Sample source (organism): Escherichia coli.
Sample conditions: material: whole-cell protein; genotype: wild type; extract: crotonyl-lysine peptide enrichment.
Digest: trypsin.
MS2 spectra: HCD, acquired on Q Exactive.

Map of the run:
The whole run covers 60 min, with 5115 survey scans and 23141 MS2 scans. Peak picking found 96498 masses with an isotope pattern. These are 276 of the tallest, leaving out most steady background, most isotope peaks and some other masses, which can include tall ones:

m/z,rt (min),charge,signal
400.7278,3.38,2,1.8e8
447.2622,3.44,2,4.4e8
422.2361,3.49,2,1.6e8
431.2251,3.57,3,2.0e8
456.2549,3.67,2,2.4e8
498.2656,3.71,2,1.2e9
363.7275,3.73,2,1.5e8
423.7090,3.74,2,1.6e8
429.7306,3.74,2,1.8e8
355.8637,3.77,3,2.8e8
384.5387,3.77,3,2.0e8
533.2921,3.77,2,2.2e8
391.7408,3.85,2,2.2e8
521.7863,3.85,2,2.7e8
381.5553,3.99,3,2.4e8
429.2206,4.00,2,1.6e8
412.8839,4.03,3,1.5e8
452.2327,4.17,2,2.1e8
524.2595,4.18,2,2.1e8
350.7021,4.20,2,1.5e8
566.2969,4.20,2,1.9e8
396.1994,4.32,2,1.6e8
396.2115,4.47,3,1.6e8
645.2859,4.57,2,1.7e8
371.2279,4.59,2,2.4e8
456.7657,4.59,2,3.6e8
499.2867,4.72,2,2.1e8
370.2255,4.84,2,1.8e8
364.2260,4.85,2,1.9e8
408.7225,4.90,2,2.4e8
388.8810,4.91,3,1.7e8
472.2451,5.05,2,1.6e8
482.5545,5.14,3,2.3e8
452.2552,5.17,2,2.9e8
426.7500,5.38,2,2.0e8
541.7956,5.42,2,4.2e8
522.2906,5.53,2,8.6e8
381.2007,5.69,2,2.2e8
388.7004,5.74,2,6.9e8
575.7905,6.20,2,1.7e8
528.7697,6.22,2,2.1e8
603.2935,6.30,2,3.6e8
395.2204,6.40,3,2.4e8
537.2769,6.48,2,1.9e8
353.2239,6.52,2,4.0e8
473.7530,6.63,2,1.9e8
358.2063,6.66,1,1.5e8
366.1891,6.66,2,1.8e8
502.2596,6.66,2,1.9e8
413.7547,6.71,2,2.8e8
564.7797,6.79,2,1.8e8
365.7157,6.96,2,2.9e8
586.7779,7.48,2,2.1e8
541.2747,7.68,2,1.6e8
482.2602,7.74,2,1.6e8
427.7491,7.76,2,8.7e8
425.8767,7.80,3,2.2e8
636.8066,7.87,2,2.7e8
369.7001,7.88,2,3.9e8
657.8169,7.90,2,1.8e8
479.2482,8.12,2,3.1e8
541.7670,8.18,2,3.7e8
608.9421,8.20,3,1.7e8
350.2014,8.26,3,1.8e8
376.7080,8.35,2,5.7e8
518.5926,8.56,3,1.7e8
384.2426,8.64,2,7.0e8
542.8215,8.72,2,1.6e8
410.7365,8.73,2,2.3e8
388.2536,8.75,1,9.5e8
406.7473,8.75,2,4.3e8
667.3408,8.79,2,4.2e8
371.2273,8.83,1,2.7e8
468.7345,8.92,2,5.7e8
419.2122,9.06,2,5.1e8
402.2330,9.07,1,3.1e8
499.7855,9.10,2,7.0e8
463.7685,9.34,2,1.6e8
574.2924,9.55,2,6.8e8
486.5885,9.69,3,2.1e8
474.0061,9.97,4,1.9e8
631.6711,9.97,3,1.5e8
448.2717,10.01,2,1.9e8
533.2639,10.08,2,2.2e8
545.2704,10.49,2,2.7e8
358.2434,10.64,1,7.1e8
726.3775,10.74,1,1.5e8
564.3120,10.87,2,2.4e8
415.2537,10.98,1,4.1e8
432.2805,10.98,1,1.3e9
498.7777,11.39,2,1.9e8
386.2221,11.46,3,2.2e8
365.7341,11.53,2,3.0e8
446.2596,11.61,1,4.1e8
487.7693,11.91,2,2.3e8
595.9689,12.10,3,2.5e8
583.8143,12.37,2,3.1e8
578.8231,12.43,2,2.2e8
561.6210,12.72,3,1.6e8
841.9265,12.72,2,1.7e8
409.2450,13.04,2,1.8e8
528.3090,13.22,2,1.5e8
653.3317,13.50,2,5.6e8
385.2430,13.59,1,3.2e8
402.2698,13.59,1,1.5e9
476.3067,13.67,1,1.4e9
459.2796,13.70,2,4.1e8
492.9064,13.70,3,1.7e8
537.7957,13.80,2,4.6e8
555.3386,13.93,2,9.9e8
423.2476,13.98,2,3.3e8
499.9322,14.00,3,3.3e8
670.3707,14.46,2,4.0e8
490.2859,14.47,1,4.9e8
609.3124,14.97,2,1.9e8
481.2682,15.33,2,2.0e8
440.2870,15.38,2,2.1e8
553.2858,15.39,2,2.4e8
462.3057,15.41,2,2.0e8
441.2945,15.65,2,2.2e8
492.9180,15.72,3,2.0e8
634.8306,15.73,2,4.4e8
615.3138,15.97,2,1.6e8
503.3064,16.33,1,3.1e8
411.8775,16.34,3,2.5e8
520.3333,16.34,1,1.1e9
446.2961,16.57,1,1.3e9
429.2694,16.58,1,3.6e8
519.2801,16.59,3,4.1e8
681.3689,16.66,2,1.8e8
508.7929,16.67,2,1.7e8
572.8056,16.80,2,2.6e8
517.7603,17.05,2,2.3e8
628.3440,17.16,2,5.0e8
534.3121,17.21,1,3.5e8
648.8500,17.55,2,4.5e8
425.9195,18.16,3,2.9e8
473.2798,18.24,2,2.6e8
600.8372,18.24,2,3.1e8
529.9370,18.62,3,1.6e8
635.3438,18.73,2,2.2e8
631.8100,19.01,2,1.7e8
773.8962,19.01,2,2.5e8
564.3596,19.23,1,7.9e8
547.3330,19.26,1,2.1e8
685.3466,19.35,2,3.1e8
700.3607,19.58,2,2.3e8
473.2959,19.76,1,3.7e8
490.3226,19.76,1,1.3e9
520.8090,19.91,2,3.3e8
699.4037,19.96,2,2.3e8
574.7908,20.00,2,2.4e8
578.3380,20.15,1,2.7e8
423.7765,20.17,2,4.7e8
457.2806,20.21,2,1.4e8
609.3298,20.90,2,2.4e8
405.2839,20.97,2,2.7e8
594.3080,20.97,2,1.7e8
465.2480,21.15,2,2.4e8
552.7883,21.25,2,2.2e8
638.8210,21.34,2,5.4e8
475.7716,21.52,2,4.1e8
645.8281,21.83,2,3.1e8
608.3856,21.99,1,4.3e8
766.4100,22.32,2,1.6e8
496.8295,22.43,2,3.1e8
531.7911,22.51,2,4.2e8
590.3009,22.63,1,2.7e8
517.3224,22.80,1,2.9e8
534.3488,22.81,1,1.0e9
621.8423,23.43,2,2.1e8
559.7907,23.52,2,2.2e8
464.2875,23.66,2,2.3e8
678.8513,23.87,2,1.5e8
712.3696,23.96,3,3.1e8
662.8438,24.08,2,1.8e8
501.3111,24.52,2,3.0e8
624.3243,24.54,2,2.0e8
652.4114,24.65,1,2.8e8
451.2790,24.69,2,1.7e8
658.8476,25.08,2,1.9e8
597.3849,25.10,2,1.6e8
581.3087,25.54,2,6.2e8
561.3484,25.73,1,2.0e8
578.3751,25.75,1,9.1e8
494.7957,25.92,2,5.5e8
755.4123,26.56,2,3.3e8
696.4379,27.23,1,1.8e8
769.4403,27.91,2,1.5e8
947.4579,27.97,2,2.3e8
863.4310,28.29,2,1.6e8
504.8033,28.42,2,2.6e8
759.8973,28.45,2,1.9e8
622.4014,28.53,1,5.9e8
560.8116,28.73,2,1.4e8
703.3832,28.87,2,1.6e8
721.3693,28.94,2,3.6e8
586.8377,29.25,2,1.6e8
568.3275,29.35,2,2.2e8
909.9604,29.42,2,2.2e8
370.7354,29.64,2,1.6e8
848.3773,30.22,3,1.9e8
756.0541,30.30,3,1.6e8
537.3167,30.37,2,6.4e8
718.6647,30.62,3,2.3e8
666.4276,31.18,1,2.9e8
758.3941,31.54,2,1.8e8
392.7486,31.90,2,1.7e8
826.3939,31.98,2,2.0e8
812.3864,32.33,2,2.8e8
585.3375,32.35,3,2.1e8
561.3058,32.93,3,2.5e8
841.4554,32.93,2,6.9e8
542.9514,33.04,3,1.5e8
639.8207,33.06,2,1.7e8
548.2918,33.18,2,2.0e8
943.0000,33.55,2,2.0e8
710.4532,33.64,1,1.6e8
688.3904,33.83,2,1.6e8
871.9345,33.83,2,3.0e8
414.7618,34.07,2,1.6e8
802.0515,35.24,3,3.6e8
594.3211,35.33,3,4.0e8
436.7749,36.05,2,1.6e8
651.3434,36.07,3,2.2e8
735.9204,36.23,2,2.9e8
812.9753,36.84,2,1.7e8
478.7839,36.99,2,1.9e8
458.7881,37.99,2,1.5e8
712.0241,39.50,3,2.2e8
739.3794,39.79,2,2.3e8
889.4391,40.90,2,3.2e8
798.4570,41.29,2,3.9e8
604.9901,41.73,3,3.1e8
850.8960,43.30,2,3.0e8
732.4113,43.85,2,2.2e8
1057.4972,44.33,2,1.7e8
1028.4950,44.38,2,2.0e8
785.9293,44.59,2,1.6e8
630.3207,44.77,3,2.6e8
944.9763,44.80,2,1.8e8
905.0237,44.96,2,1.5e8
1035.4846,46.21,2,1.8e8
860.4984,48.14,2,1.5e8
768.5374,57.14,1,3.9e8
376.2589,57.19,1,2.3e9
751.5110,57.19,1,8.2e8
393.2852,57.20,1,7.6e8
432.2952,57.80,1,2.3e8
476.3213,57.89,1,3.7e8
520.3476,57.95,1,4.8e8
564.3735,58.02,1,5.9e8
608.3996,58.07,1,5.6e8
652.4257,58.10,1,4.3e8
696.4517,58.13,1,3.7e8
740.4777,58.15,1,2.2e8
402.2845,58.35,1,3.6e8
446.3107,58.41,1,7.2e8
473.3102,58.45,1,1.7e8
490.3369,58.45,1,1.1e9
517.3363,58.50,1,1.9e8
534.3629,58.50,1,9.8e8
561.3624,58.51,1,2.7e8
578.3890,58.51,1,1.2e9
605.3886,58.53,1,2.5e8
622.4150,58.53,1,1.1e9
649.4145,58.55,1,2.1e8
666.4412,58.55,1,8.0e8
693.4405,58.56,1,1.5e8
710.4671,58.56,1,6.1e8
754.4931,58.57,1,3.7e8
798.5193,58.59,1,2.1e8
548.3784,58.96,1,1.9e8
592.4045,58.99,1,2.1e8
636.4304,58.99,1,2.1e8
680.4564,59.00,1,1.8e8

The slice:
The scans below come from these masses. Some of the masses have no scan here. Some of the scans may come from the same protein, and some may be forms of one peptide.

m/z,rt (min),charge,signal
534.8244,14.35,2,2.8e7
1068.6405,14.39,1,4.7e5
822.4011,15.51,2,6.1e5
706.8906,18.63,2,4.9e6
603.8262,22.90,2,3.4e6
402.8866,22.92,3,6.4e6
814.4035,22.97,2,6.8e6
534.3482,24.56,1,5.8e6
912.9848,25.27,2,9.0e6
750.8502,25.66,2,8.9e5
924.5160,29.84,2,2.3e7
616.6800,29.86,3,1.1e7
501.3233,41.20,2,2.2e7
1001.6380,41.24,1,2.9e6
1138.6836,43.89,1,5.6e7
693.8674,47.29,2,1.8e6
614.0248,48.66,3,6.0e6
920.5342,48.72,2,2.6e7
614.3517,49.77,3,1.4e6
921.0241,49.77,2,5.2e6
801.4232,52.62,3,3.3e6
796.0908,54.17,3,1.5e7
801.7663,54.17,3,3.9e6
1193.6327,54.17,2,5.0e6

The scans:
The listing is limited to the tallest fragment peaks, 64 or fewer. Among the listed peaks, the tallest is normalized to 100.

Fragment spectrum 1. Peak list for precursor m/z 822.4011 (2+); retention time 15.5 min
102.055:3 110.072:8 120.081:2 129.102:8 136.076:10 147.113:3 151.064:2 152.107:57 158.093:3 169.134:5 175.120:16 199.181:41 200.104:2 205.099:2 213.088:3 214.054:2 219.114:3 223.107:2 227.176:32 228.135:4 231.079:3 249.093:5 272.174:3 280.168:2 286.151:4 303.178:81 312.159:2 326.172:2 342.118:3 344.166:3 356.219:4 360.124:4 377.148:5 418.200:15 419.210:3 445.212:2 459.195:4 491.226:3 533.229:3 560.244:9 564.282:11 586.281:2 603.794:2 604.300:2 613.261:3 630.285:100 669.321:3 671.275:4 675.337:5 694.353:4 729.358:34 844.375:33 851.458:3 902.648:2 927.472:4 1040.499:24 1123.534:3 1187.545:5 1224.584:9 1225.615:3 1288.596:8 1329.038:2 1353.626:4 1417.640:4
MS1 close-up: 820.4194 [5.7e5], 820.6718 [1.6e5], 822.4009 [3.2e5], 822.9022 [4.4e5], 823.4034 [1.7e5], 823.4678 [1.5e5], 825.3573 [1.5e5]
Peak assignments:
y1: 175.120
y2: 303.178
y3: 418.200
y4: 533.229
y5: 630.285
y6: 729.358
y7: 844.375
y8: 1040.499
y9: 1187.545
y10: 1288.596
y11: 1417.640
b2: 227.176
b3: 356.219
b5: 604.300
y1-NH3: 158.093
y2-NH3: 286.151
y5-NH3: 613.261
y9-CH4SO: 1123.534
y10-CH4SO: 1224.584
y11-CH4SO: 1353.626
b5-H2O: 586.281
b7-CH4SO: 851.458
a2: 199.181
int(PD): 213.088
int(TM[Oxidation]-H2O): 231.079
int(TM[Oxidation]): 249.093
int(M[Oxidation]K[Crotonyl]): 344.166
int(TM[Oxidation]K[Crotonyl]): 445.212
imm E: 102.055
Plausible peptides: {"LLETM[Oxidation]K[Crotonyl]DVPDDQR": "very strong"}
Protein: dITP/XTP pyrophosphatase (rdgB, P52061)

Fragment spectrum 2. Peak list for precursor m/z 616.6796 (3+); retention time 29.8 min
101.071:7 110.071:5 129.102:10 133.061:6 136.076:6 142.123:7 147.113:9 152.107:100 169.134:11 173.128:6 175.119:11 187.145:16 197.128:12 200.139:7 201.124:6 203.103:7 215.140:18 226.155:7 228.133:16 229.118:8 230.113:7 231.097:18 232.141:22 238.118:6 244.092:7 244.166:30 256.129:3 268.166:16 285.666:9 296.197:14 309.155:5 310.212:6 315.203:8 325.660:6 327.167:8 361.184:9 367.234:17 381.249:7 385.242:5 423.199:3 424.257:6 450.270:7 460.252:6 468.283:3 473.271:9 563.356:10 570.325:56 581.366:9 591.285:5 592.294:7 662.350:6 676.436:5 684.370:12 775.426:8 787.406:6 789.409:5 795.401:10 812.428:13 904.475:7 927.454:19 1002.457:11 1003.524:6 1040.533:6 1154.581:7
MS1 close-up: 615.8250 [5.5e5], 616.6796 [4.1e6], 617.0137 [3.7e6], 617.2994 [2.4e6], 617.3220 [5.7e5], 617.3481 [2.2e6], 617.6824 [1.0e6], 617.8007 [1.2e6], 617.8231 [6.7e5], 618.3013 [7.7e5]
Peak assignments:
y1: 147.113
y2: 244.166
y3: 315.203
y5: 473.271
y6: 570.325
y6++: 285.666
y7: 684.370
y8: 812.428
y9: 927.454
y10: 1040.533
y11: 1154.581
b2: 215.140
b4: 385.242
b5: 581.366
y1-H2O: 129.102
y2-H2O: 226.155
y5-H2O++: 228.133
y8-NH3: 795.401
b2-H2O: 197.128
b3-H2O: 296.197
b4-H2O: 367.234
b5-H2O: 563.356
b6-H2O: 676.436
a2: 187.145
int(TV-CO): 173.128
int(TV): 201.124
int(ID): 229.118
int(GTA): 230.113
int(PGT-H2O): 238.118
int(DQ): 244.092
int(PGT): 256.129
int(AK[Crotonyl]): 268.166
int(K[Crotonyl]L): 310.212
int(PGTA): 327.167
int(AK[Crotonyl]L): 381.249
int(K[Crotonyl]LN): 424.257
int(TVAK[Crotonyl]): 468.283
imm Q: 101.071
Plausible peptides: {"LTVAK[Crotonyl]LNIDQNPGTAPK": "very strong"}
Protein: Thioredoxin 1 (trxA, P0AA27)

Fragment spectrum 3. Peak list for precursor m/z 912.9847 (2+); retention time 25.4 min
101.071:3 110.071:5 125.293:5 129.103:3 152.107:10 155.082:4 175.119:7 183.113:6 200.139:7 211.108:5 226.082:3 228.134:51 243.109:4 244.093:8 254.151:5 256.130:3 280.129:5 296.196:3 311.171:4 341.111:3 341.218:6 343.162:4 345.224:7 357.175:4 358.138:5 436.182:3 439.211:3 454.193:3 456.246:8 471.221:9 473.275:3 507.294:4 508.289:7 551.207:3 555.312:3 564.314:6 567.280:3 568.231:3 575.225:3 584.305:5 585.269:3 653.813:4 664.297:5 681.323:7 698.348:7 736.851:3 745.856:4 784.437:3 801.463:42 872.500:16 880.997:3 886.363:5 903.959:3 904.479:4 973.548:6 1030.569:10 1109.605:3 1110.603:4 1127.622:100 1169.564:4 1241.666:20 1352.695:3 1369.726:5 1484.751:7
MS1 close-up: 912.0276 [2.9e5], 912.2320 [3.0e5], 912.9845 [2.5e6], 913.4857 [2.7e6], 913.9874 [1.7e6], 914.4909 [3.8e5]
Peak assignments:
y1: 175.119
y3: 345.224
y4: 508.289
y6: 801.463
y7: 872.500
y8: 973.548
y9: 1030.569
y10: 1127.622
y10++: 564.314
y11: 1241.666
y12: 1369.726
y13: 1484.751
b2: 228.134
b3: 341.218
b4: 456.246
b5: 584.305
b6: 698.348
y6-NH3: 784.437
y10-H2O: 1109.605
y10-NH3: 1110.603
y10-H2O++: 555.312
y12-NH3: 1352.695
b2-NH3: 211.108
b5-NH3: 567.280
b6-NH3: 681.323
a2: 200.139
precursor-NH3++: 904.479
int(PG): 155.082
int(QN): 243.109
int(DQ): 244.093
int(PGT): 256.130
int(NID): 343.162
int(IDQ): 357.175
int(DQN): 358.138
int(NIDQ): 471.221
imm Q: 101.071
Plausible peptides: {"LNIDQNPGTAPK[Crotonyl]YGIR": "very strong"}
Protein: Thioredoxin 1 (trxA, P0AA27)

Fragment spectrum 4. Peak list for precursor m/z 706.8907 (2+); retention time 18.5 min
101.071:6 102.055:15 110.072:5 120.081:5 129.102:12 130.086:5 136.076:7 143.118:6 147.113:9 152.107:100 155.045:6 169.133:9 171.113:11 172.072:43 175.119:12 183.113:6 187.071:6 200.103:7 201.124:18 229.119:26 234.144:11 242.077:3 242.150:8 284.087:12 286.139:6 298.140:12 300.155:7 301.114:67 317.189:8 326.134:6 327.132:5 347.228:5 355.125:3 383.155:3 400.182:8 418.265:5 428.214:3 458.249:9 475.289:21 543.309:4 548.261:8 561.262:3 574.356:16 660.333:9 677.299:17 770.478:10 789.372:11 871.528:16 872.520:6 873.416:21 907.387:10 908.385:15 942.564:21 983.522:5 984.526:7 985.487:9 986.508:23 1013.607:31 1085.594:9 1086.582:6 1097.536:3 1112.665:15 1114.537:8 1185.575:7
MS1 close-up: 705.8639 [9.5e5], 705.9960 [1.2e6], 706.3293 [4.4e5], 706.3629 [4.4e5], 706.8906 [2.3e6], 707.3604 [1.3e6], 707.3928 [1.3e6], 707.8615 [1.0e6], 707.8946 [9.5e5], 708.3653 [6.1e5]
Peak assignments:
y1: 147.113
y2: 234.144
y3: 347.228
y4: 418.265
y5: 475.289
y6: 574.356
y7: 770.478
y8: 871.528
y9: 942.564
y10: 1013.607
y11: 1112.665
b2: 172.072
b3: 301.114
b4: 400.182
y1-H2O: 129.102
y1-NH3: 130.086
b2-NH3: 155.045
b3-NH3: 284.087
b4-NH3: 383.155
int(VAA): 242.150
int(GEV): 286.139
int(EVA): 300.155
imm E: 102.055
Plausible peptides: {"NGEVAATK[Crotonyl]VGALSK": "very strong"}
Protein: Thioredoxin 1 (trxA, P0AA27)

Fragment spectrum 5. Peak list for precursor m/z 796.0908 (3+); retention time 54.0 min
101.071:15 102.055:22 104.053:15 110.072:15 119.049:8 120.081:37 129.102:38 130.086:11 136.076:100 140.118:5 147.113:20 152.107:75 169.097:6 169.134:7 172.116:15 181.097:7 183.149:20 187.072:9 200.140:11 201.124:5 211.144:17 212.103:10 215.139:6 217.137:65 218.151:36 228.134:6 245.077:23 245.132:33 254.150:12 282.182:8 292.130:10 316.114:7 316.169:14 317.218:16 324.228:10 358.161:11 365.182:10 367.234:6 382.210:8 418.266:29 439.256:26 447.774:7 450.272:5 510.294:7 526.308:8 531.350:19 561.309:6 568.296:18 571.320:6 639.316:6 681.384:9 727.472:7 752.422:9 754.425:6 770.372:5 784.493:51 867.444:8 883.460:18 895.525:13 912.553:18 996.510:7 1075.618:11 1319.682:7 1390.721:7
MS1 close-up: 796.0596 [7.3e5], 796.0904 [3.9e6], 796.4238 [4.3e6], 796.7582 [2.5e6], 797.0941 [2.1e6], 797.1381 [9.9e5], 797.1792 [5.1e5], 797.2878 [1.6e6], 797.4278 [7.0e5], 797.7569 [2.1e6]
Peak assignments:
y1: 147.113
y2: 218.151
y3: 317.218
y4: 418.266
y5: 531.350
y6: 727.472
y7: 784.493
y8: 912.553
y9: 1075.618
y11: 1319.682
y12: 1390.721
b2: 245.132
b3: 316.169
b5: 526.308
b8: 883.460
y1-H2O: 129.102
y1-NH3: 130.086
y2-H2O: 200.140
y2-NH3: 201.124
y8-NH3: 895.525
y8-H2O++: 447.774
a2: 217.137
int(AP): 169.097
int(PI-CO): 183.149
int(AD): 187.072
int(PI): 211.144
int(LT): 215.139
int(DE): 245.077
int(GK[Crotonyl]): 254.150
int(IAP): 282.182
int(YQ): 292.130
int(ADE): 316.114
int(PIL): 324.228
int(LDE): 358.161
int(GK[Crotonyl]L): 367.234
int(QGK[Crotonyl]): 382.210
int(PILD): 439.256
int(PILDE): 568.296
int(PILDEI): 681.384
imm Q: 101.071
imm E: 102.055
imm M: 104.053
imm Y: 136.076
Plausible peptides: {"MIAPILDEIADEYQGK[Crotonyl]LTVAK": "very strong"}
Protein: Thioredoxin 1 (trxA, P0AA27)

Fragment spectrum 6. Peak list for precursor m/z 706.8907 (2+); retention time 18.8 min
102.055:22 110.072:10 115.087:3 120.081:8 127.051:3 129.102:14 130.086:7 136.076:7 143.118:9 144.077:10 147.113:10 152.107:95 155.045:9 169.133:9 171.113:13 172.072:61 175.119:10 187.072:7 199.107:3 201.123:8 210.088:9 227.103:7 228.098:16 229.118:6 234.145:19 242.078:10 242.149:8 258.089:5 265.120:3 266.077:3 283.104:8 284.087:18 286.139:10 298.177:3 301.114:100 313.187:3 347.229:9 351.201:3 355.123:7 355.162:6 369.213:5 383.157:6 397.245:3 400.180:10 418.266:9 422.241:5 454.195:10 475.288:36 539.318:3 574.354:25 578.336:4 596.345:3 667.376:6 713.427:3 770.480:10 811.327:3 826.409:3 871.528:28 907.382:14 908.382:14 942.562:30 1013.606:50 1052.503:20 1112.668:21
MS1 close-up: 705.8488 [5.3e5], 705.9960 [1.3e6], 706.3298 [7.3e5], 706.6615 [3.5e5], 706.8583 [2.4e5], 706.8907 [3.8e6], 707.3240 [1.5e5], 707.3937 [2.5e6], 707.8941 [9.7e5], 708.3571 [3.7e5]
Same precursor as scan 4 and at about the same time. The peaks in common include scan 4's y4, y5, y6, y7, y8, y9, y10 and y11.
Peak assignments:
y1: 147.113
y2: 234.145
y3: 347.229
y4: 418.266
y5: 475.288
y6: 574.354
y7: 770.480
y8: 871.528
y9: 942.562
y10: 1013.606
y11: 1112.668
b2: 172.072
b3: 301.114
b4: 400.180
y1-H2O: 129.102
y1-NH3: 130.086
b2-NH3: 155.045
b3-H2O: 283.104
b3-NH3: 284.087
b4-NH3: 383.157
b5-NH3: 454.195
a2: 144.077
int(VA-CO): 143.118
int(VA): 171.113
int(GE): 187.072
int(LS): 201.123
int(EV): 229.118
int(VAA): 242.149
int(GEV): 286.139
int(TK[Crotonyl]): 298.177
int(ATK[Crotonyl]-H2O): 351.201
int(ATK[Crotonyl]): 369.213
int(TK[Crotonyl]V): 397.245
imm E: 102.055
Plausible peptides: {"NGEVAATK[Crotonyl]VGALSK": "very strong"}
Protein: Thioredoxin 1 (trxA, P0AA27)

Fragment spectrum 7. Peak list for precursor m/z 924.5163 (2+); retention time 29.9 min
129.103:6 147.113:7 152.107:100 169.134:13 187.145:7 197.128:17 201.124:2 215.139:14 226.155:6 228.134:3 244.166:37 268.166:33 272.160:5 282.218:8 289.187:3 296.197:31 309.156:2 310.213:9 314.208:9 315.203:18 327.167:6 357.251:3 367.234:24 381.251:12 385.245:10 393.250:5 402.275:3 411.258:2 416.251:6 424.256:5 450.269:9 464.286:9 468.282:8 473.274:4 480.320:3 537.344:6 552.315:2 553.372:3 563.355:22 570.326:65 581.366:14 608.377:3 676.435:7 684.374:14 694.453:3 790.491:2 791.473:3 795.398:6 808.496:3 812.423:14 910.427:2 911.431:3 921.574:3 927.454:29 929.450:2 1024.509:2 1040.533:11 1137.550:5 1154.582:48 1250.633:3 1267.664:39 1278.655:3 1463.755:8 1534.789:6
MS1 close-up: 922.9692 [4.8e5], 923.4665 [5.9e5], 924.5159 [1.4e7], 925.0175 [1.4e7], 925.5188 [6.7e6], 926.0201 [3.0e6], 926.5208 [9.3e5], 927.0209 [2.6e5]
The same neutral mass as scan 2, at another charge and at about the same time. The peaks in common include scan 2's y3, y5, y6, y7, y8, y9, y10 and y11.
Peak assignments:
y1: 147.113
y2: 244.166
y3: 315.203
y4: 416.251
y5: 473.274
y6: 570.326
y7: 684.374
y8: 812.423
y9: 927.454
y10: 1040.533
y11: 1154.582
y12: 1267.664
b2: 215.139
b3: 314.208
b4: 385.245
b5: 581.366
b6: 694.453
b7: 808.496
b8: 921.574
y1-H2O: 129.103
y2-H2O: 226.155
y6-H2O: 552.315
y8-NH3: 795.398
y9-NH3: 910.427
y11-NH3: 1137.550
y12-NH3: 1250.633
b2-H2O: 197.128
b3-H2O: 296.197
b4-H2O: 367.234
b5-H2O: 563.355
b6-H2O: 676.435
b7-H2O: 790.491
b7-NH3: 791.473
a2: 187.145
a4: 357.251
a5: 553.372
int(TV): 201.124
int(LN): 228.134
int(AK[Crotonyl]): 268.166
int(TVA): 272.160
int(K[Crotonyl]L-CO): 282.218
int(K[Crotonyl]L): 310.213
int(PGTA): 327.167
int(AK[Crotonyl]L): 381.251
int(K[Crotonyl]LN): 424.256
int(TVAK[Crotonyl]): 468.282
int(VAK[Crotonyl]L): 480.320
int(K[Crotonyl]LNI): 537.344
Plausible peptides: {"LTVAK[Crotonyl]LNIDQNPGTAPK": "very strong"}
Protein: Thioredoxin 1 (trxA, P0AA27)

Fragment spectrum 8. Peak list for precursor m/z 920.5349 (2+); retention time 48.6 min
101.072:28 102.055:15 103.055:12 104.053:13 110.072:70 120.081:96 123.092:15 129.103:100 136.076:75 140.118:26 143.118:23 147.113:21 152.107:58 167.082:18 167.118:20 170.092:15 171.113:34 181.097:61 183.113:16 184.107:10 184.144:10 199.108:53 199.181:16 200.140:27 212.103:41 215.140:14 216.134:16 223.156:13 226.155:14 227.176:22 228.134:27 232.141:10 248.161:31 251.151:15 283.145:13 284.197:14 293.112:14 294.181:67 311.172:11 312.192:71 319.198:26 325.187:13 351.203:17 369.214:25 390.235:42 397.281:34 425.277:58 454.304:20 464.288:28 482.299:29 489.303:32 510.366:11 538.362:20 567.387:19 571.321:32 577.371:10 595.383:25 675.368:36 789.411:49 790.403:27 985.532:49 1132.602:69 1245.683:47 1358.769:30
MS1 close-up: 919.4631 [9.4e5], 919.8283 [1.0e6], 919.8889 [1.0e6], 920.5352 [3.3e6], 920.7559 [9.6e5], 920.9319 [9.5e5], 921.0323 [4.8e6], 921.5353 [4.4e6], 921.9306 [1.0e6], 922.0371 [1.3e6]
Peak assignments:
y1: 147.113
y2: 248.161
y3: 319.198
y4: 390.235
y5: 489.303
y7: 675.368
y8: 789.411
y9: 985.532
y10: 1132.602
y11: 1245.683
y12: 1358.769
b2: 171.113
b4: 369.214
b5: 482.299
b6: 595.383
y1-H2O: 129.103
b4-H2O: 351.203
b5-H2O: 464.288
b6-H2O: 577.371
a2: 143.118
a5: 454.304
a6: 567.387
int(IPT-H2O): 294.181
int(IPT): 312.192
int(IPTL): 425.277
int(PTLLL): 538.362
int(LFK[Crotonyl]N): 571.321
imm E: 102.055
imm F: 120.081
Plausible peptides: {"GIPTLLLFK[Crotonyl]NGEVAATK": "very strong"}
Protein: Thioredoxin 1 (trxA, P0AA27)

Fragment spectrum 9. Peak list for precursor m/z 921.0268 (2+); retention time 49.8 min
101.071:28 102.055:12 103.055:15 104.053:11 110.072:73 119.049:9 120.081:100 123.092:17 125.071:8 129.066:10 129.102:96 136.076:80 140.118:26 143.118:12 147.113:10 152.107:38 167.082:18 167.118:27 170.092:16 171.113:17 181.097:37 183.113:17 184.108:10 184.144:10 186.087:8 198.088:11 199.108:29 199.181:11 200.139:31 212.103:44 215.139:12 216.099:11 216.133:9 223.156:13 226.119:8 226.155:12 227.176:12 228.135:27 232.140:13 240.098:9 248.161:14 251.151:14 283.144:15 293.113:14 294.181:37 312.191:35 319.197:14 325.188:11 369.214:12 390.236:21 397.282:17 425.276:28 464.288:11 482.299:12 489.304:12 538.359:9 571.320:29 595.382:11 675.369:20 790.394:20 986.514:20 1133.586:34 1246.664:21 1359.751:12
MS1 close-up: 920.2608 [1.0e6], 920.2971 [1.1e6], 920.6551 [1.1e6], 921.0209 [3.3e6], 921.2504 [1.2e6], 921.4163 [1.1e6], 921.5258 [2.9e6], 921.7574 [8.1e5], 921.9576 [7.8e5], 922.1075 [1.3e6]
Peak assignments:
y1: 147.113
y2: 248.161
y3: 319.197
y4: 390.236
y5: 489.304
y7: 675.369
y8: 790.394
y9: 986.514
y10: 1133.586
y11: 1246.664
y12: 1359.751
b2: 171.113
b4: 369.214
b5: 482.299
b6: 595.382
y1-H2O: 129.102
b5-H2O: 464.288
a2: 143.118
int(IPT-H2O): 294.181
int(IPT): 312.191
int(IPTL): 425.276
int(PTLLL): 538.359
imm E: 102.055
imm F: 120.081
Plausible peptides: {"GIPTLLLFK[Crotonyl]N[Deamidated]GEVAATK": "weak"}
Protein: Thioredoxin 1 (trxA, P0AA27), if the peptide is right

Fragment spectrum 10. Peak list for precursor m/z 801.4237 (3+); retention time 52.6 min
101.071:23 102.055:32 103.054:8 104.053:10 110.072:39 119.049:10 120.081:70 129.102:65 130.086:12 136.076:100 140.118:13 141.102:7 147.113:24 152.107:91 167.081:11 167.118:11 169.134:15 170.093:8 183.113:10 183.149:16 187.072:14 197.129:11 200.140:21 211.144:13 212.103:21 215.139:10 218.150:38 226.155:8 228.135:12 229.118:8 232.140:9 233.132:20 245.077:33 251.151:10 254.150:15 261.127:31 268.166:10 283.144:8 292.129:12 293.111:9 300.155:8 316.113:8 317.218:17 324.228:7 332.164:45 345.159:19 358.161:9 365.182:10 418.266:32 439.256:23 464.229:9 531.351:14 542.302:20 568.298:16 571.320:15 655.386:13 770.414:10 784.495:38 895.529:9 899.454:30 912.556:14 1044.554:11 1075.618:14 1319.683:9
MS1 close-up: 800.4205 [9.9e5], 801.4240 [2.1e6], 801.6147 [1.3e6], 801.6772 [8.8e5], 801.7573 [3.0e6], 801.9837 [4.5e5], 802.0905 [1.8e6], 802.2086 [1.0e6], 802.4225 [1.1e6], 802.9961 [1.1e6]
Compared with scan 5, the neutral mass is about 16.00 Da heavier. Recurring here: that scan's y2, y3, y4, y5, y7, y8, y9 and y11. Shifted by that mass: scan 5's b2 to 261.127, b3 to 332.164, b5 to 542.302, b8 to 899.454.
Peak assignments:
y1: 147.113
y2: 218.150
y3: 317.218
y4: 418.266
y5: 531.351
y7: 784.495
y8: 912.556
y9: 1075.618
y11: 1319.683
b2: 261.127
b3: 332.164
b5: 542.302
b6: 655.386
b7: 770.414
b8: 899.454
y1-H2O: 129.102
y1-NH3: 130.086
y2-H2O: 200.140
y8-NH3: 895.529
b2-CH4SO: 197.129
b3-CH4SO: 268.166
a2: 233.132
int(IAD): 300.155
int(ADE): 316.113
int(PIL): 324.228
int(LDE): 358.161
int(PILD): 439.256
int(PILDE): 568.298
imm Q: 101.071
imm E: 102.055
imm M: 104.053
imm Y: 136.076
Plausible peptides: {"M[Oxidation]IAPILDEIADEYQGK[Crotonyl]LTVAK": "very strong"}
Protein: Thioredoxin 1 (trxA, P0AA27)

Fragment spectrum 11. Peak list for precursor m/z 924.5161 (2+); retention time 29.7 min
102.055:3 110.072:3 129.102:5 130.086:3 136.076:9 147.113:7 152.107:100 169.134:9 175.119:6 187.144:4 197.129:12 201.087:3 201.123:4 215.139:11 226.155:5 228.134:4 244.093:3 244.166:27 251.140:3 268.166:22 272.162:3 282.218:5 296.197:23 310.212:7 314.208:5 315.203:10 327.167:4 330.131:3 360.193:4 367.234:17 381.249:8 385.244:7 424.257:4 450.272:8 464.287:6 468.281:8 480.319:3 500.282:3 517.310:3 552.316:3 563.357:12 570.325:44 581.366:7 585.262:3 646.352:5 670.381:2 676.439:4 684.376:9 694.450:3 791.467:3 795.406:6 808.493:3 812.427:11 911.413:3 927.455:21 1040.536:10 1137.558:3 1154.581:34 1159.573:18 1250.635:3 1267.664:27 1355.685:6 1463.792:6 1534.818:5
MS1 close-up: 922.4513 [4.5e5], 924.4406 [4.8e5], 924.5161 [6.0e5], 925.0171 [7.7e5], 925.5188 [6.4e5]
Same precursor as scan 7 and at about the same time. Recurring here: that scan's y2, y3, y6, y8, y9, y10, y11 and y12.
Peak assignments:
y1: 147.113
y2: 244.166
y3: 315.203
y6: 570.325
y8: 812.427
y9: 927.455
y10: 1040.536
y11: 1154.581
y12: 1267.664
y13: 1463.792
y14: 1534.818
b2: 215.139
b3: 314.208
b4: 385.244
b5: 581.366
b6: 694.450
b7: 808.493
y1-H2O: 129.102
y1-NH3: 130.086
y2-H2O: 226.155
y6-H2O: 552.316
y8-NH3: 795.406
y11-NH3: 1137.558
y12-NH3: 1250.635
b2-H2O: 197.129
b3-H2O: 296.197
b4-H2O: 367.234
b5-H2O: 563.357
b6-H2O: 676.439
b7-NH3: 791.467
a2: 187.144
int(TV): 201.123
int(LN): 228.134
int(DQ): 244.093
int(AK[Crotonyl]): 268.166
int(TVA): 272.162
int(K[Crotonyl]L-CO): 282.218
int(K[Crotonyl]L): 310.212
int(PGTA): 327.167
int(AK[Crotonyl]L): 381.249
int(K[Crotonyl]LN): 424.257
int(TVAK[Crotonyl]): 468.281
int(VAK[Crotonyl]L): 480.319
Plausible peptides: {"LTVAK[Crotonyl]LNIDQNPGTAPK": "very strong"}
Protein: Thioredoxin 1 (trxA, P0AA27)

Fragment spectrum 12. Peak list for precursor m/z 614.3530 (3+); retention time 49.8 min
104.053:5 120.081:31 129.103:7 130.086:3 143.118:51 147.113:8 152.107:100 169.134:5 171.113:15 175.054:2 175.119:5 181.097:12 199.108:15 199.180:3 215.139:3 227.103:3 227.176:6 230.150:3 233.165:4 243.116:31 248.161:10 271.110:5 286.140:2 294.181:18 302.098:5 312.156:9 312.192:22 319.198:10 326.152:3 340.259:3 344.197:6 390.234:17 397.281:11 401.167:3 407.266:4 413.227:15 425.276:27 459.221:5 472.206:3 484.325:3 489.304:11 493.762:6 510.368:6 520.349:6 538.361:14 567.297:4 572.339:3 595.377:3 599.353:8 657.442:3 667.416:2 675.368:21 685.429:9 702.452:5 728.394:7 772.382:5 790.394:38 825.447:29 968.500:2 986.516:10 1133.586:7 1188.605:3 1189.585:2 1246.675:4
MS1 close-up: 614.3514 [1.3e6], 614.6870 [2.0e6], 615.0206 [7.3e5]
Against scan 8, this peptide measures about 0.98 Da heavier. The peaks in common include scan 8's b2, b6, y1, y2, y3, y4, y5 and y7. Moved by the same mass: that scan's y8 to 790.394, y9 to 986.516, y10 to 1133.586, y11 to 1246.675.
Peak assignments:
y1: 147.113
y2: 248.161
y3: 319.198
y4: 390.234
y5: 489.304
y7: 675.368
y8: 790.394
y9: 986.516
y9++: 493.762
y10: 1133.586
y10++: 567.297
y11: 1246.675
b2: 171.113
b6: 595.377
y1-H2O: 129.103
y1-NH3: 130.086
y2-H2O: 230.150
y8-H2O: 772.382
y9-H2O: 968.500
a2: 143.118
int(GEV): 286.140
int(IPT-H2O): 294.181
int(N[Deamidated]GE): 302.098
int(IPT): 312.192
int(LLL): 340.259
int(N[Deamidated]GEV): 401.167
int(IPTL): 425.276
int(FK[Crotonyl]N[Deamidated]): 459.221
int(PTLLL): 538.361
int(PTLLLF): 685.429
imm F: 120.081
Plausible peptides: {"GIPTLLLFK[Crotonyl]N[Deamidated]GEVAATK": "strong"}
Protein: Thioredoxin 1 (trxA, P0AA27)

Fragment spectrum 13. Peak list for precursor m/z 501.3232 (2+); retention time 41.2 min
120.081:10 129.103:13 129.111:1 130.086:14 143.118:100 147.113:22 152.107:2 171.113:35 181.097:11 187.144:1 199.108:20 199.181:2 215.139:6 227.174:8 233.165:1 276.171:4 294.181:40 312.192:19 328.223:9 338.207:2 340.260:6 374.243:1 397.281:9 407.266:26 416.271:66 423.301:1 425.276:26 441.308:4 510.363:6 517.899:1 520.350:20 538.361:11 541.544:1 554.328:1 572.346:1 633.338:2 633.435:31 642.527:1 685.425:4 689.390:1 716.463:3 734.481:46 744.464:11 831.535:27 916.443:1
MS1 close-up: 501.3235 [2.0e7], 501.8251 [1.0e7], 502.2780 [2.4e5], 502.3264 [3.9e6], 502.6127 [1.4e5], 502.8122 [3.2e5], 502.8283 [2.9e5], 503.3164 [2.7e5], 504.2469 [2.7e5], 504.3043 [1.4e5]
Compared with scan 8, the neutral mass is about 838.42 Da lighter. Recurring here: that scan's b2 and y1. Shifted by that mass: scan 8's y10 to 294.181 (y2 here), y11 to 407.266 (y3 here), y12 to 520.350 (y4 here).
Peak assignments:
y1: 147.113
y2: 294.181
y3: 407.266
y4: 520.350
y5: 633.435
y6: 734.481
y7: 831.535
y7++: 416.271
b2: 171.113
y1-H2O: 129.103
y1-NH3: 130.086
y2-H2O: 276.171
a2: 143.118
int(PT-H2O): 181.097
int(TL-CO): 187.144
int(PT): 199.108
int(LL-CO): 199.181
int(TL): 215.139
int(LL): 227.174
int(IPT): 312.192
int(TLL): 328.223
int(LLL): 340.260
int(LLF): 374.243
int(IPTL): 425.276
int(TLLL): 441.308
int(PTLLL): 538.361
int(PTLLLF): 685.425
imm F: 120.081
Plausible peptides: {"GIPTLLLFK": "very strong"}
Protein: Thioredoxin 1 (trxA, P0AA27)

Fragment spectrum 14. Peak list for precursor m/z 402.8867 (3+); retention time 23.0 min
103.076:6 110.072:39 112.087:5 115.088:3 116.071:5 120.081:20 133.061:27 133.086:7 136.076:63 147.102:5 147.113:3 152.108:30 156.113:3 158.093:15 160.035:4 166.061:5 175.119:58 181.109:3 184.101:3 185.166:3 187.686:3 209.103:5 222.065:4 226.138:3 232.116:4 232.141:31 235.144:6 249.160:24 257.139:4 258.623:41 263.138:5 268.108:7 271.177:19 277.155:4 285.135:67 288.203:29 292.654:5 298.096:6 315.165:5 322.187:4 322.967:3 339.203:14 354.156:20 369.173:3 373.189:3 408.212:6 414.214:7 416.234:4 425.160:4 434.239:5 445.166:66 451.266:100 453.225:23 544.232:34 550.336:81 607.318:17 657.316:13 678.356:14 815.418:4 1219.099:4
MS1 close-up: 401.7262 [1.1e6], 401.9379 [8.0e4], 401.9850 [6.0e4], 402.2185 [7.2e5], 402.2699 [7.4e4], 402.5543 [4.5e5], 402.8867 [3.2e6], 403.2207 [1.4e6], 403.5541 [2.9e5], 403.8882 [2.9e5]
Peak assignments:
y1: 175.119
y2: 288.203
y3: 451.266
y3++: 226.138
y4: 550.336
b2: 285.135
b3: 445.166
b4: 544.232
b5: 657.316
y1-NH3: 158.093
y2-NH3: 271.177
y3-NH3: 434.239
a2: 257.139
int(VY-CO): 235.144
int(YL-CO): 249.160
int(VY): 263.138
int(YL): 277.155
int(HC[Carbamidomethyl]): 298.096
int(C[Carbamidomethyl]VL): 373.189
imm H: 110.072
imm R-NH3: 112.087
imm F: 120.081
imm Y: 136.076
Plausible peptides: {"FHC[Carbamidomethyl]VLVYLR": "very strong"}
Protein: dITP/XTP pyrophosphatase (rdgB, P52061)

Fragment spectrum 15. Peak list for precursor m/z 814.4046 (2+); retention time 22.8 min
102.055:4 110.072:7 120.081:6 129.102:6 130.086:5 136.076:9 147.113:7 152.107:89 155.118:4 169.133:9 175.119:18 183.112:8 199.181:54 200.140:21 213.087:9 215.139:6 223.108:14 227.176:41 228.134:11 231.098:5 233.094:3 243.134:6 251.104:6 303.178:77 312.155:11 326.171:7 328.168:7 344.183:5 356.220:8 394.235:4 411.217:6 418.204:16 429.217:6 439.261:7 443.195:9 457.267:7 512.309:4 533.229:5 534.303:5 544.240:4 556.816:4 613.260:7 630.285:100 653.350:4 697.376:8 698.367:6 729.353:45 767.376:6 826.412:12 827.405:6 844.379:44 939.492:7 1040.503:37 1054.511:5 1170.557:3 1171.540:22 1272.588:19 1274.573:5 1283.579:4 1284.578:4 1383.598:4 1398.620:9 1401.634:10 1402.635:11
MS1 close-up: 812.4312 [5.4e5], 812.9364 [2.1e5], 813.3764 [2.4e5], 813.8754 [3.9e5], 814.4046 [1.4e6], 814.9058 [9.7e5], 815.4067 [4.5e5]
Compared with scan 1, the neutral mass is about 15.99 Da lighter. The peaks in common include scan 1's y1, y2, y3, y4, y5, y6, y7 and y8. Moved by the same mass: scan 1's y9 to 1171.540, y10 to 1272.588, y11 to 1401.634.
Peak assignments:
y1: 175.119
y2: 303.178
y3: 418.204
y4: 533.229
y5: 630.285
y6: 729.353
y7: 844.379
y8: 1040.503
y9: 1171.540
y10: 1272.588
y11: 1401.634
b2: 227.176
b3: 356.220
b4: 457.267
y5-NH3: 613.260
a2: 199.181
int(PD): 213.087
int(LE-CO): 215.139
int(ET): 231.098
int(TM): 233.094
int(LE): 243.134
int(K[Crotonyl]D): 312.155
int(LET-H2O): 326.171
int(MK[Crotonyl]): 328.168
int(LET): 344.183
int(TMK[Crotonyl]): 429.217
int(MK[Crotonyl]D): 443.195
int(TMK[Crotonyl]D): 544.240
imm E: 102.055
y11 isotope: 1402.635
Plausible peptides: {"LLETMK[Crotonyl]DVPDDQR": "very strong"}
Protein: dITP/XTP pyrophosphatase (rdgB, P52061)

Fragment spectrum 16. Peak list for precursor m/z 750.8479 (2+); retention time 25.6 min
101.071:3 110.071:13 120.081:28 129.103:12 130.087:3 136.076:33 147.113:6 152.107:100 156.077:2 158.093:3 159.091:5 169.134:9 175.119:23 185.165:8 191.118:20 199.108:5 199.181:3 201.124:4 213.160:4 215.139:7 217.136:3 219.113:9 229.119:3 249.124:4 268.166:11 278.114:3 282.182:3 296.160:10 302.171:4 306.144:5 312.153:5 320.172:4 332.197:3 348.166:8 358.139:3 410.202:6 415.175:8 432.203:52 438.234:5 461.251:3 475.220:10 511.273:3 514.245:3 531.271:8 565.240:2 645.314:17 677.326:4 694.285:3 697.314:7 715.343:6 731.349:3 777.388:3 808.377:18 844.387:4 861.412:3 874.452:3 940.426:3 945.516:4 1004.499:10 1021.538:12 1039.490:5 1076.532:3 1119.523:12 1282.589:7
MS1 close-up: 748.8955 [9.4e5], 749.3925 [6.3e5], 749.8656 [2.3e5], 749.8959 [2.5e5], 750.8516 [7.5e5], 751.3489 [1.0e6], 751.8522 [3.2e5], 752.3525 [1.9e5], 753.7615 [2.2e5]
Peak assignments:
y1: 175.119
y3: 432.203
y4: 531.271
y5: 645.314
y6: 808.377
y7: 1004.499
y8: 1119.523
y9: 1282.589
b2: 219.113
y1-NH3: 158.093
y3-NH3: 415.175
y4-NH3: 514.245
a2: 191.118
int(YN): 278.114
int(DK[Crotonyl]): 312.153
int(YDK[Crotonyl]): 475.220
imm F: 120.081
imm Y: 136.076
Plausible peptides: {"AFYDK[Crotonyl]YNVPC[Carbamidomethyl]R": "very strong"}
Protein: Lipid-A-disaccharide synthase (lpxB, Q8X8X7)

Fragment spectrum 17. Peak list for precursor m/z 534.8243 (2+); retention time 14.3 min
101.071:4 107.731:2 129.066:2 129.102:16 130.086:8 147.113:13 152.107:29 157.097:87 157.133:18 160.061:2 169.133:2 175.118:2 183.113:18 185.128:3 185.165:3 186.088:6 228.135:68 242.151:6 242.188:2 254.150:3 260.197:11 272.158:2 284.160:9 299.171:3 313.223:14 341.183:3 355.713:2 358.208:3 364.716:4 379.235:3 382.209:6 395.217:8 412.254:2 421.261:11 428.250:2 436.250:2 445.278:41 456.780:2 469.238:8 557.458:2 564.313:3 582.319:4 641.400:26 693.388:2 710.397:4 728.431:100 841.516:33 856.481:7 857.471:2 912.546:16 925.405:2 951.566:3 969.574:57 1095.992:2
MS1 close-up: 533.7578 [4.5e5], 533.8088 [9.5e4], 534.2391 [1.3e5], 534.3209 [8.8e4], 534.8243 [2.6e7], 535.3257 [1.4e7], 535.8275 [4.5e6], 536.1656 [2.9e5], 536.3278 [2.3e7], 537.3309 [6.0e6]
Peak assignments:
y1: 147.113
y2: 260.197
y4: 445.278
y5: 641.400
y6: 728.431
y6++: 364.716
y7: 841.516
y7++: 421.261
y8: 912.546
y8++: 456.780
y9: 969.574
b2: 157.097
b3: 228.135
b5: 428.250
y1-NH3: 130.086
y2-H2O: 242.188
y6-H2O++: 355.713
y7-H2O++: 412.254
y9-H2O: 951.566
a2: 129.102
int(GA): 129.066
int(AL-CO): 157.133
int(AL): 185.128
int(GQ): 186.088
int(QL): 242.151
int(K[Crotonyl]G): 254.150
int(ALS): 272.158
int(SK[Crotonyl]): 284.160
int(GQL): 299.171
int(SK[Crotonyl]G): 341.183
int(K[Crotonyl]GQ): 382.209
int(SK[Crotonyl]GQ): 469.238
imm Q: 101.071
Plausible peptides: {"VGALSK[Crotonyl]GQLK": "very strong"}
Protein: Thioredoxin 1 (trxA, P0AA27)

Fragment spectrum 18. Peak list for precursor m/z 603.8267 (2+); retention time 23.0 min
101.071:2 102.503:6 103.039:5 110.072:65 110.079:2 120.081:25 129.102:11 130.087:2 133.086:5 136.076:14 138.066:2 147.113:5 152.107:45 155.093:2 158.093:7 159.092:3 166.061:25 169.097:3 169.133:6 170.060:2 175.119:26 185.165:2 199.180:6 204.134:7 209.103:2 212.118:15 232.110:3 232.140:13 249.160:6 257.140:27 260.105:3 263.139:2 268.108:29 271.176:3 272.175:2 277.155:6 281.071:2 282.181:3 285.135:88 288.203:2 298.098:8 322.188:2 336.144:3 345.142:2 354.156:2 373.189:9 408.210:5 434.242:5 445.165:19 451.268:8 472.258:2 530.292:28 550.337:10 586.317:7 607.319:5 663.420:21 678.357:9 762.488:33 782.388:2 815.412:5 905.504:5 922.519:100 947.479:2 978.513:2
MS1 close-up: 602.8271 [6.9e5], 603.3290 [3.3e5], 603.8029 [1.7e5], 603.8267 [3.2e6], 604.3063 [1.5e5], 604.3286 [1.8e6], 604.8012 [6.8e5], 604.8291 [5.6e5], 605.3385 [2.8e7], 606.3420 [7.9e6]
The same neutral mass as scan 14, at another charge and at about the same time. Recurring here: scan 14's b2, b3, y1, y2, y3 and y4.
Peak assignments:
y1: 175.119
y2: 288.203
y3: 451.268
y4: 550.337
y5: 663.420
y6: 762.488
y7: 922.519
y8++: 530.292
b2: 285.135
b3: 445.165
y1-NH3: 158.093
y2-NH3: 271.176
y3-NH3: 434.242
a2: 257.140
int(C[Carbamidomethyl]V-CO): 232.110
int(YL-CO): 249.160
int(C[Carbamidomethyl]V): 260.105
int(VY): 263.139
int(YL): 277.155
int(HC[Carbamidomethyl]): 298.098
int(C[Carbamidomethyl]VL): 373.189
int(C[Carbamidomethyl]VLV): 472.258
imm H: 110.072
imm F: 120.081
imm Y: 136.076
Plausible peptides: {"FHC[Carbamidomethyl]VLVYLR": "very strong"}
Protein: dITP/XTP pyrophosphatase (rdgB, P52061)

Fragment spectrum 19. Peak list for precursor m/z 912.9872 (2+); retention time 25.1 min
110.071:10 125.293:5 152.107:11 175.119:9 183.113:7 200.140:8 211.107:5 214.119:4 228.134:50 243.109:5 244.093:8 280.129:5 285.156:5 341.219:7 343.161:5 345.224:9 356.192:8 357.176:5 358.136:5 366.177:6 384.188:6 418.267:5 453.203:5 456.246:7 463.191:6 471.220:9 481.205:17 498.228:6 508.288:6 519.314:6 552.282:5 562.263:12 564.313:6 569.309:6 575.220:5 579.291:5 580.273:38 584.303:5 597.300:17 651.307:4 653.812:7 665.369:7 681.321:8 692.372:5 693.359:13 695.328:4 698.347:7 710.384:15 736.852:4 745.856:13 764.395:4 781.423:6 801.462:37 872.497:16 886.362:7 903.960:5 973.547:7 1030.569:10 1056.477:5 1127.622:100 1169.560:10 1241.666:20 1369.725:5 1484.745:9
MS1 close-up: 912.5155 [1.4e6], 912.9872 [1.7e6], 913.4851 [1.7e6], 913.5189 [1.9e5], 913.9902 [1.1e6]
The same precursor as scan 3 and at about the same time. The peaks in common include that scan's y7, y8, y9, y10, y10++, y11, y12 and y13.
Peak assignments:
y1: 175.119
y3: 345.224
y4: 508.288
y6: 801.462
y7: 872.497
y8: 973.547
y9: 1030.569
y10: 1127.622
y10++: 564.313
y11: 1241.666
y12: 1369.725
y13: 1484.745
b2: 228.134
b3: 341.219
b4: 456.246
b5: 584.303
b6: 698.347
b2-NH3: 211.107
b6-NH3: 681.321
a2: 200.140
int(QN): 243.109
int(DQ): 244.093
int(NID): 343.161
int(IDQ): 357.176
int(DQN): 358.136
int(NIDQ): 471.220
Plausible peptides: {"LNIDQNPGTAPK[Crotonyl]YGIR": "very strong"}
Protein: Thioredoxin 1 (trxA, P0AA27)

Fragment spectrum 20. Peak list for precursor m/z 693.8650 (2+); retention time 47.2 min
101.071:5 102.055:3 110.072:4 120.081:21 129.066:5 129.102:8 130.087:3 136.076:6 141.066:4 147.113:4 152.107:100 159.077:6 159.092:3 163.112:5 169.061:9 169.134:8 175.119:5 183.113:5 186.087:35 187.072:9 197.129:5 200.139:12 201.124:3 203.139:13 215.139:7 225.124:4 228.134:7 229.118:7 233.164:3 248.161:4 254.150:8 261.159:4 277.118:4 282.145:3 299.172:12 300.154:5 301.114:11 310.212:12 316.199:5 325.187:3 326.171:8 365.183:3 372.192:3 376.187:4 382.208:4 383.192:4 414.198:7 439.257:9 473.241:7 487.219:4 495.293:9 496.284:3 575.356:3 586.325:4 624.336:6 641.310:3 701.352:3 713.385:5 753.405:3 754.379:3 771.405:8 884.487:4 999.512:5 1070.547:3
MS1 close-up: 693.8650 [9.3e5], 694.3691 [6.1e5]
Peak assignments:
y2: 203.139
b2: 186.087
b3: 299.172
b4: 495.293
b5: 624.336
b6: 771.405
b7: 884.487
b8: 999.512
b9: 1070.547
y3-NH3: 300.154
b2-NH3: 169.061
b3-NH3: 282.145
b6-NH3: 754.379
int(DAN): 301.114
int(FLD): 376.187
int(LDAN): 414.198
int(LK[Crotonyl]E): 439.257
int(K[Crotonyl]EF): 473.241
int(LK[Crotonyl]EF): 586.325
imm Q: 101.071
imm E: 102.055
imm F: 120.081
Plausible peptides: {"GQLK[Crotonyl]EFLDANLA": "very strong"}
Protein: Thioredoxin 1 (trxA, P0AA27)

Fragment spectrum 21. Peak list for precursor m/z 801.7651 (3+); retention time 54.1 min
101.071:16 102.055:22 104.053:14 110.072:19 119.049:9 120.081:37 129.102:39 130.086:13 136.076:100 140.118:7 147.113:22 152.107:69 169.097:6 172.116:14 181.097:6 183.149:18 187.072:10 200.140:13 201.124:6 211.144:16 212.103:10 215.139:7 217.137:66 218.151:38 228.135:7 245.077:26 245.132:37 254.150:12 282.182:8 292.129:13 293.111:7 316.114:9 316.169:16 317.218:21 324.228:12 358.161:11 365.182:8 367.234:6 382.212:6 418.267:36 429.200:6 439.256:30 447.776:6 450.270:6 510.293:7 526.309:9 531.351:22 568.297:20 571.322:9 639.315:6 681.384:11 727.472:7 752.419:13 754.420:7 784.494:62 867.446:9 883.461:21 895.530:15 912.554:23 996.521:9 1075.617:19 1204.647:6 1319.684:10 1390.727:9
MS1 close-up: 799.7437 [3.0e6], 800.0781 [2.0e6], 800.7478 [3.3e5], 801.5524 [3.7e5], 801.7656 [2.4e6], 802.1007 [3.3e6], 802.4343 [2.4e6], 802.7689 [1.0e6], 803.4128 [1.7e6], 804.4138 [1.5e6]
Peak assignments:
y1: 147.113
y2: 218.151
y3: 317.218
y4: 418.267
y5: 531.351
y6: 727.472
y7: 784.494
y8: 912.554
y9: 1075.617
y11: 1319.684
y12: 1390.727
b2: 245.132
b3: 316.169
y1-H2O: 129.102
y1-NH3: 130.086
y2-H2O: 200.140
y2-NH3: 201.124
y8-NH3: 895.530
y8-H2O++: 447.776
a2: 217.137
int(AD): 187.072
int(LT): 215.139
int(DE): 245.077
int(GK[Crotonyl]): 254.150
int(YQ): 292.129
int(EY): 293.111
int(ADE): 316.114
int(LDE): 358.161
int(GK[Crotonyl]L): 367.234
int(QGK[Crotonyl]): 382.212
int(DEIA): 429.200
imm Q: 101.071
imm E: 102.055
imm M: 104.053
imm Y: 136.076
Plausible peptides: {"MIAP[Oxidation]ILDEIADEYQGK[Crotonyl]LTVAK with an M+1 precursor": "strong"}
Protein: Thioredoxin 1 (trxA, P0AA27)

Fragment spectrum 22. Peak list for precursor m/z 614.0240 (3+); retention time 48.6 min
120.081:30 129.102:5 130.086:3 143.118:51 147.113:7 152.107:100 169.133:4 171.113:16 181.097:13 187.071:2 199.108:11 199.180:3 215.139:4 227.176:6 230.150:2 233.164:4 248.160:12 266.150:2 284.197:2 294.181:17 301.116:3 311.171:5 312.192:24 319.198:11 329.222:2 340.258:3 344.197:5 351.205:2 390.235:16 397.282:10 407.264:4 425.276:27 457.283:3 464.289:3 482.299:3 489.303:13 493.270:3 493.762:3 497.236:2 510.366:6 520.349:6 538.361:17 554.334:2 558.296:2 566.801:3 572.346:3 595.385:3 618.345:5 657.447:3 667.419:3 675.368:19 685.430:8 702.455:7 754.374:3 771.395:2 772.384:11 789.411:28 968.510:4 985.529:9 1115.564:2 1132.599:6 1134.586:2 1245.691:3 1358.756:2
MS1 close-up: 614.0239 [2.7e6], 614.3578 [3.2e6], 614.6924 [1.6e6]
The same neutral mass as scan 8, in a different charge state and at about the same time. The peaks in common include scan 8's y3, y4, y5, y7, y8, y9, y10 and y11.
Peak assignments:
y1: 147.113
y2: 248.160
y3: 319.198
y4: 390.235
y5: 489.303
y6: 618.345
y7: 675.368
y8: 789.411
y9: 985.529
y9++: 493.270
y10: 1132.599
y10++: 566.801
y11: 1245.691
b2: 171.113
b5: 482.299
b6: 595.385
y1-H2O: 129.102
y1-NH3: 130.086
y2-H2O: 230.150
y8-H2O: 771.395
y8-NH3: 772.384
y9-NH3: 968.510
y10-NH3: 1115.564
y10-NH3++: 558.296
b4-H2O: 351.205
b5-H2O: 464.289
a2: 143.118
int(PT-H2O): 181.097
int(GE): 187.071
int(PT): 199.108
int(LL-CO): 199.180
int(TL): 215.139
int(LL): 227.176
int(IPT-H2O): 294.181
int(NGE): 301.116
int(K[Crotonyl]N): 311.171
int(IPT): 312.192
int(LLL): 340.258
int(FK[Crotonyl]): 344.197
int(IPTL): 425.276
int(LFK[Crotonyl]): 457.283
int(K[Crotonyl]NGE): 497.236
int(PTLLL): 538.361
int(PTLLLF): 685.430
imm F: 120.081
Plausible peptides: {"GIPTLLLFK[Crotonyl]NGEVAATK": "very strong"}
Protein: Thioredoxin 1 (trxA, P0AA27)

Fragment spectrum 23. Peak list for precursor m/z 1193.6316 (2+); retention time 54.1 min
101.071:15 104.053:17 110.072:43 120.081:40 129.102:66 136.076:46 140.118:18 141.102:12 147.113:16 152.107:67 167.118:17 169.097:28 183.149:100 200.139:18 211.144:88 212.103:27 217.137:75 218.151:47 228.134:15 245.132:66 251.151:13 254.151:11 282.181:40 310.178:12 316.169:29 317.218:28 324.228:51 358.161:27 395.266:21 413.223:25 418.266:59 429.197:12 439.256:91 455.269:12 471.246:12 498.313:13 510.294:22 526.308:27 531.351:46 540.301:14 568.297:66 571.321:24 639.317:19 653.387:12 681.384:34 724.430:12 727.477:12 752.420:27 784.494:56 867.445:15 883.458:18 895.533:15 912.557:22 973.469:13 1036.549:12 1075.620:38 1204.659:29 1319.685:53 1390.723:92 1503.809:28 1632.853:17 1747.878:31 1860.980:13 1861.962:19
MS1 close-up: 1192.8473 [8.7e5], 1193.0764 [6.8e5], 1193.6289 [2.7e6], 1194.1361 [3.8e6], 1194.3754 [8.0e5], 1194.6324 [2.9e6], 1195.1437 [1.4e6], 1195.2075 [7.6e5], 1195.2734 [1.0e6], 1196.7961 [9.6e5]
Same neutral mass as scan 5, in a different charge state and at about the same time. The peaks in common include that scan's y4, y5, y6, y7, y8, y9, y11 and y12.
Peak assignments:
y1: 147.113
y2: 218.151
y3: 317.218
y4: 418.266
y5: 531.351
y6: 727.477
y7: 784.494
y8: 912.557
y9: 1075.620
y10: 1204.659
y11: 1319.685
y12: 1390.723
y13: 1503.809
y14: 1632.853
y15: 1747.878
y16: 1860.980
b2: 245.132
b3: 316.169
b4: 413.223
b5: 526.308
b8: 883.458
y1-H2O: 129.102
y2-H2O: 200.139
y8-NH3: 895.533
a2: 217.137
a5: 498.313
int(AP-CO): 141.102
int(AP): 169.097
int(PI-CO): 183.149
int(PI): 211.144
int(GK[Crotonyl]): 254.151
int(IAP): 282.181
int(PIL): 324.228
int(LDE): 358.161
int(IAPI): 395.266
int(DEIA): 429.197
int(PILD): 439.256
int(ILDE): 471.246
int(PILDE): 568.297
int(PILDEI): 681.384
imm Q: 101.071
imm M: 104.053
imm Y: 136.076
Plausible peptides: {"MIAPILDEIADEYQGK[Crotonyl]LTVAK": "very strong"}
Protein: Thioredoxin 1 (trxA, P0AA27)

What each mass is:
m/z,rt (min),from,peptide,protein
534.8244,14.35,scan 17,VGALSK[Crotonyl]GQLK,trxA
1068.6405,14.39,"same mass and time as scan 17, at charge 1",VGALSK[Crotonyl]GQLK,trxA
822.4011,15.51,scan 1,LLETM[Oxidation]K[Crotonyl]DVPDDQR,rdgB
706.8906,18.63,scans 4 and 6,NGEVAATK[Crotonyl]VGALSK,trxA
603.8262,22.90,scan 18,FHC[Carbamidomethyl]VLVYLR,rdgB
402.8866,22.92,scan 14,FHC[Carbamidomethyl]VLVYLR,rdgB
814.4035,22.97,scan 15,LLETMK[Crotonyl]DVPDDQR,rdgB
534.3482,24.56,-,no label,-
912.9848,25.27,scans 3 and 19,LNIDQNPGTAPK[Crotonyl]YGIR,trxA
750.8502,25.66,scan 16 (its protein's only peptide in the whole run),AFYDK[Crotonyl]YNVPC[Carbamidomethyl]R,lpxB (rests on one peptide)
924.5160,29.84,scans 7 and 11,LTVAK[Crotonyl]LNIDQNPGTAPK,trxA
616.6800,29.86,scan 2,LTVAK[Crotonyl]LNIDQNPGTAPK,trxA
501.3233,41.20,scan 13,GIPTLLLFK,trxA
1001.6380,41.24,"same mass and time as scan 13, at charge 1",GIPTLLLFK,trxA
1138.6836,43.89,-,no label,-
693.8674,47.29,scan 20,GQLK[Crotonyl]EFLDANLA,trxA
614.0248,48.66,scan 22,GIPTLLLFK[Crotonyl]NGEVAATK,trxA
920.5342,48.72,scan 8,GIPTLLLFK[Crotonyl]NGEVAATK,trxA
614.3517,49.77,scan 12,GIPTLLLFK[Crotonyl]N[Deamidated]GEVAATK,trxA
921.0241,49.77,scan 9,GIPTLLLFK[Crotonyl]N[Deamidated]GEVAATK (only a guess),"trxA, if the peptide is right"
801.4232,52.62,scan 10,M[Oxidation]IAPILDEIADEYQGK[Crotonyl]LTVAK,trxA
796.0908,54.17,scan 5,MIAPILDEIADEYQGK[Crotonyl]LTVAK,trxA
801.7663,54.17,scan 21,MIAP[Oxidation]ILDEIADEYQGK[Crotonyl]LTVAK with an M+1 precursor,trxA
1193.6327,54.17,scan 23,MIAPILDEIADEYQGK[Crotonyl]LTVAK,trxA

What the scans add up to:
- Scans 1, 14, 15 and 18: 2 peptides of dITP/XTP pyrophosphatase (rdgB, P52061). These scans cover residues 102-114 and 118-126 of its 197 residues.
- Scans 2, 3, 4, 5, 6, 7, 8, 10, 11, 12, 13, 17, 19, 20, 21, 22 and 23: 8 peptides of Thioredoxin 1 (trxA, P0AA27). These scans cover residues 38-109 of its 109 residues. Scan 9 may belong here too.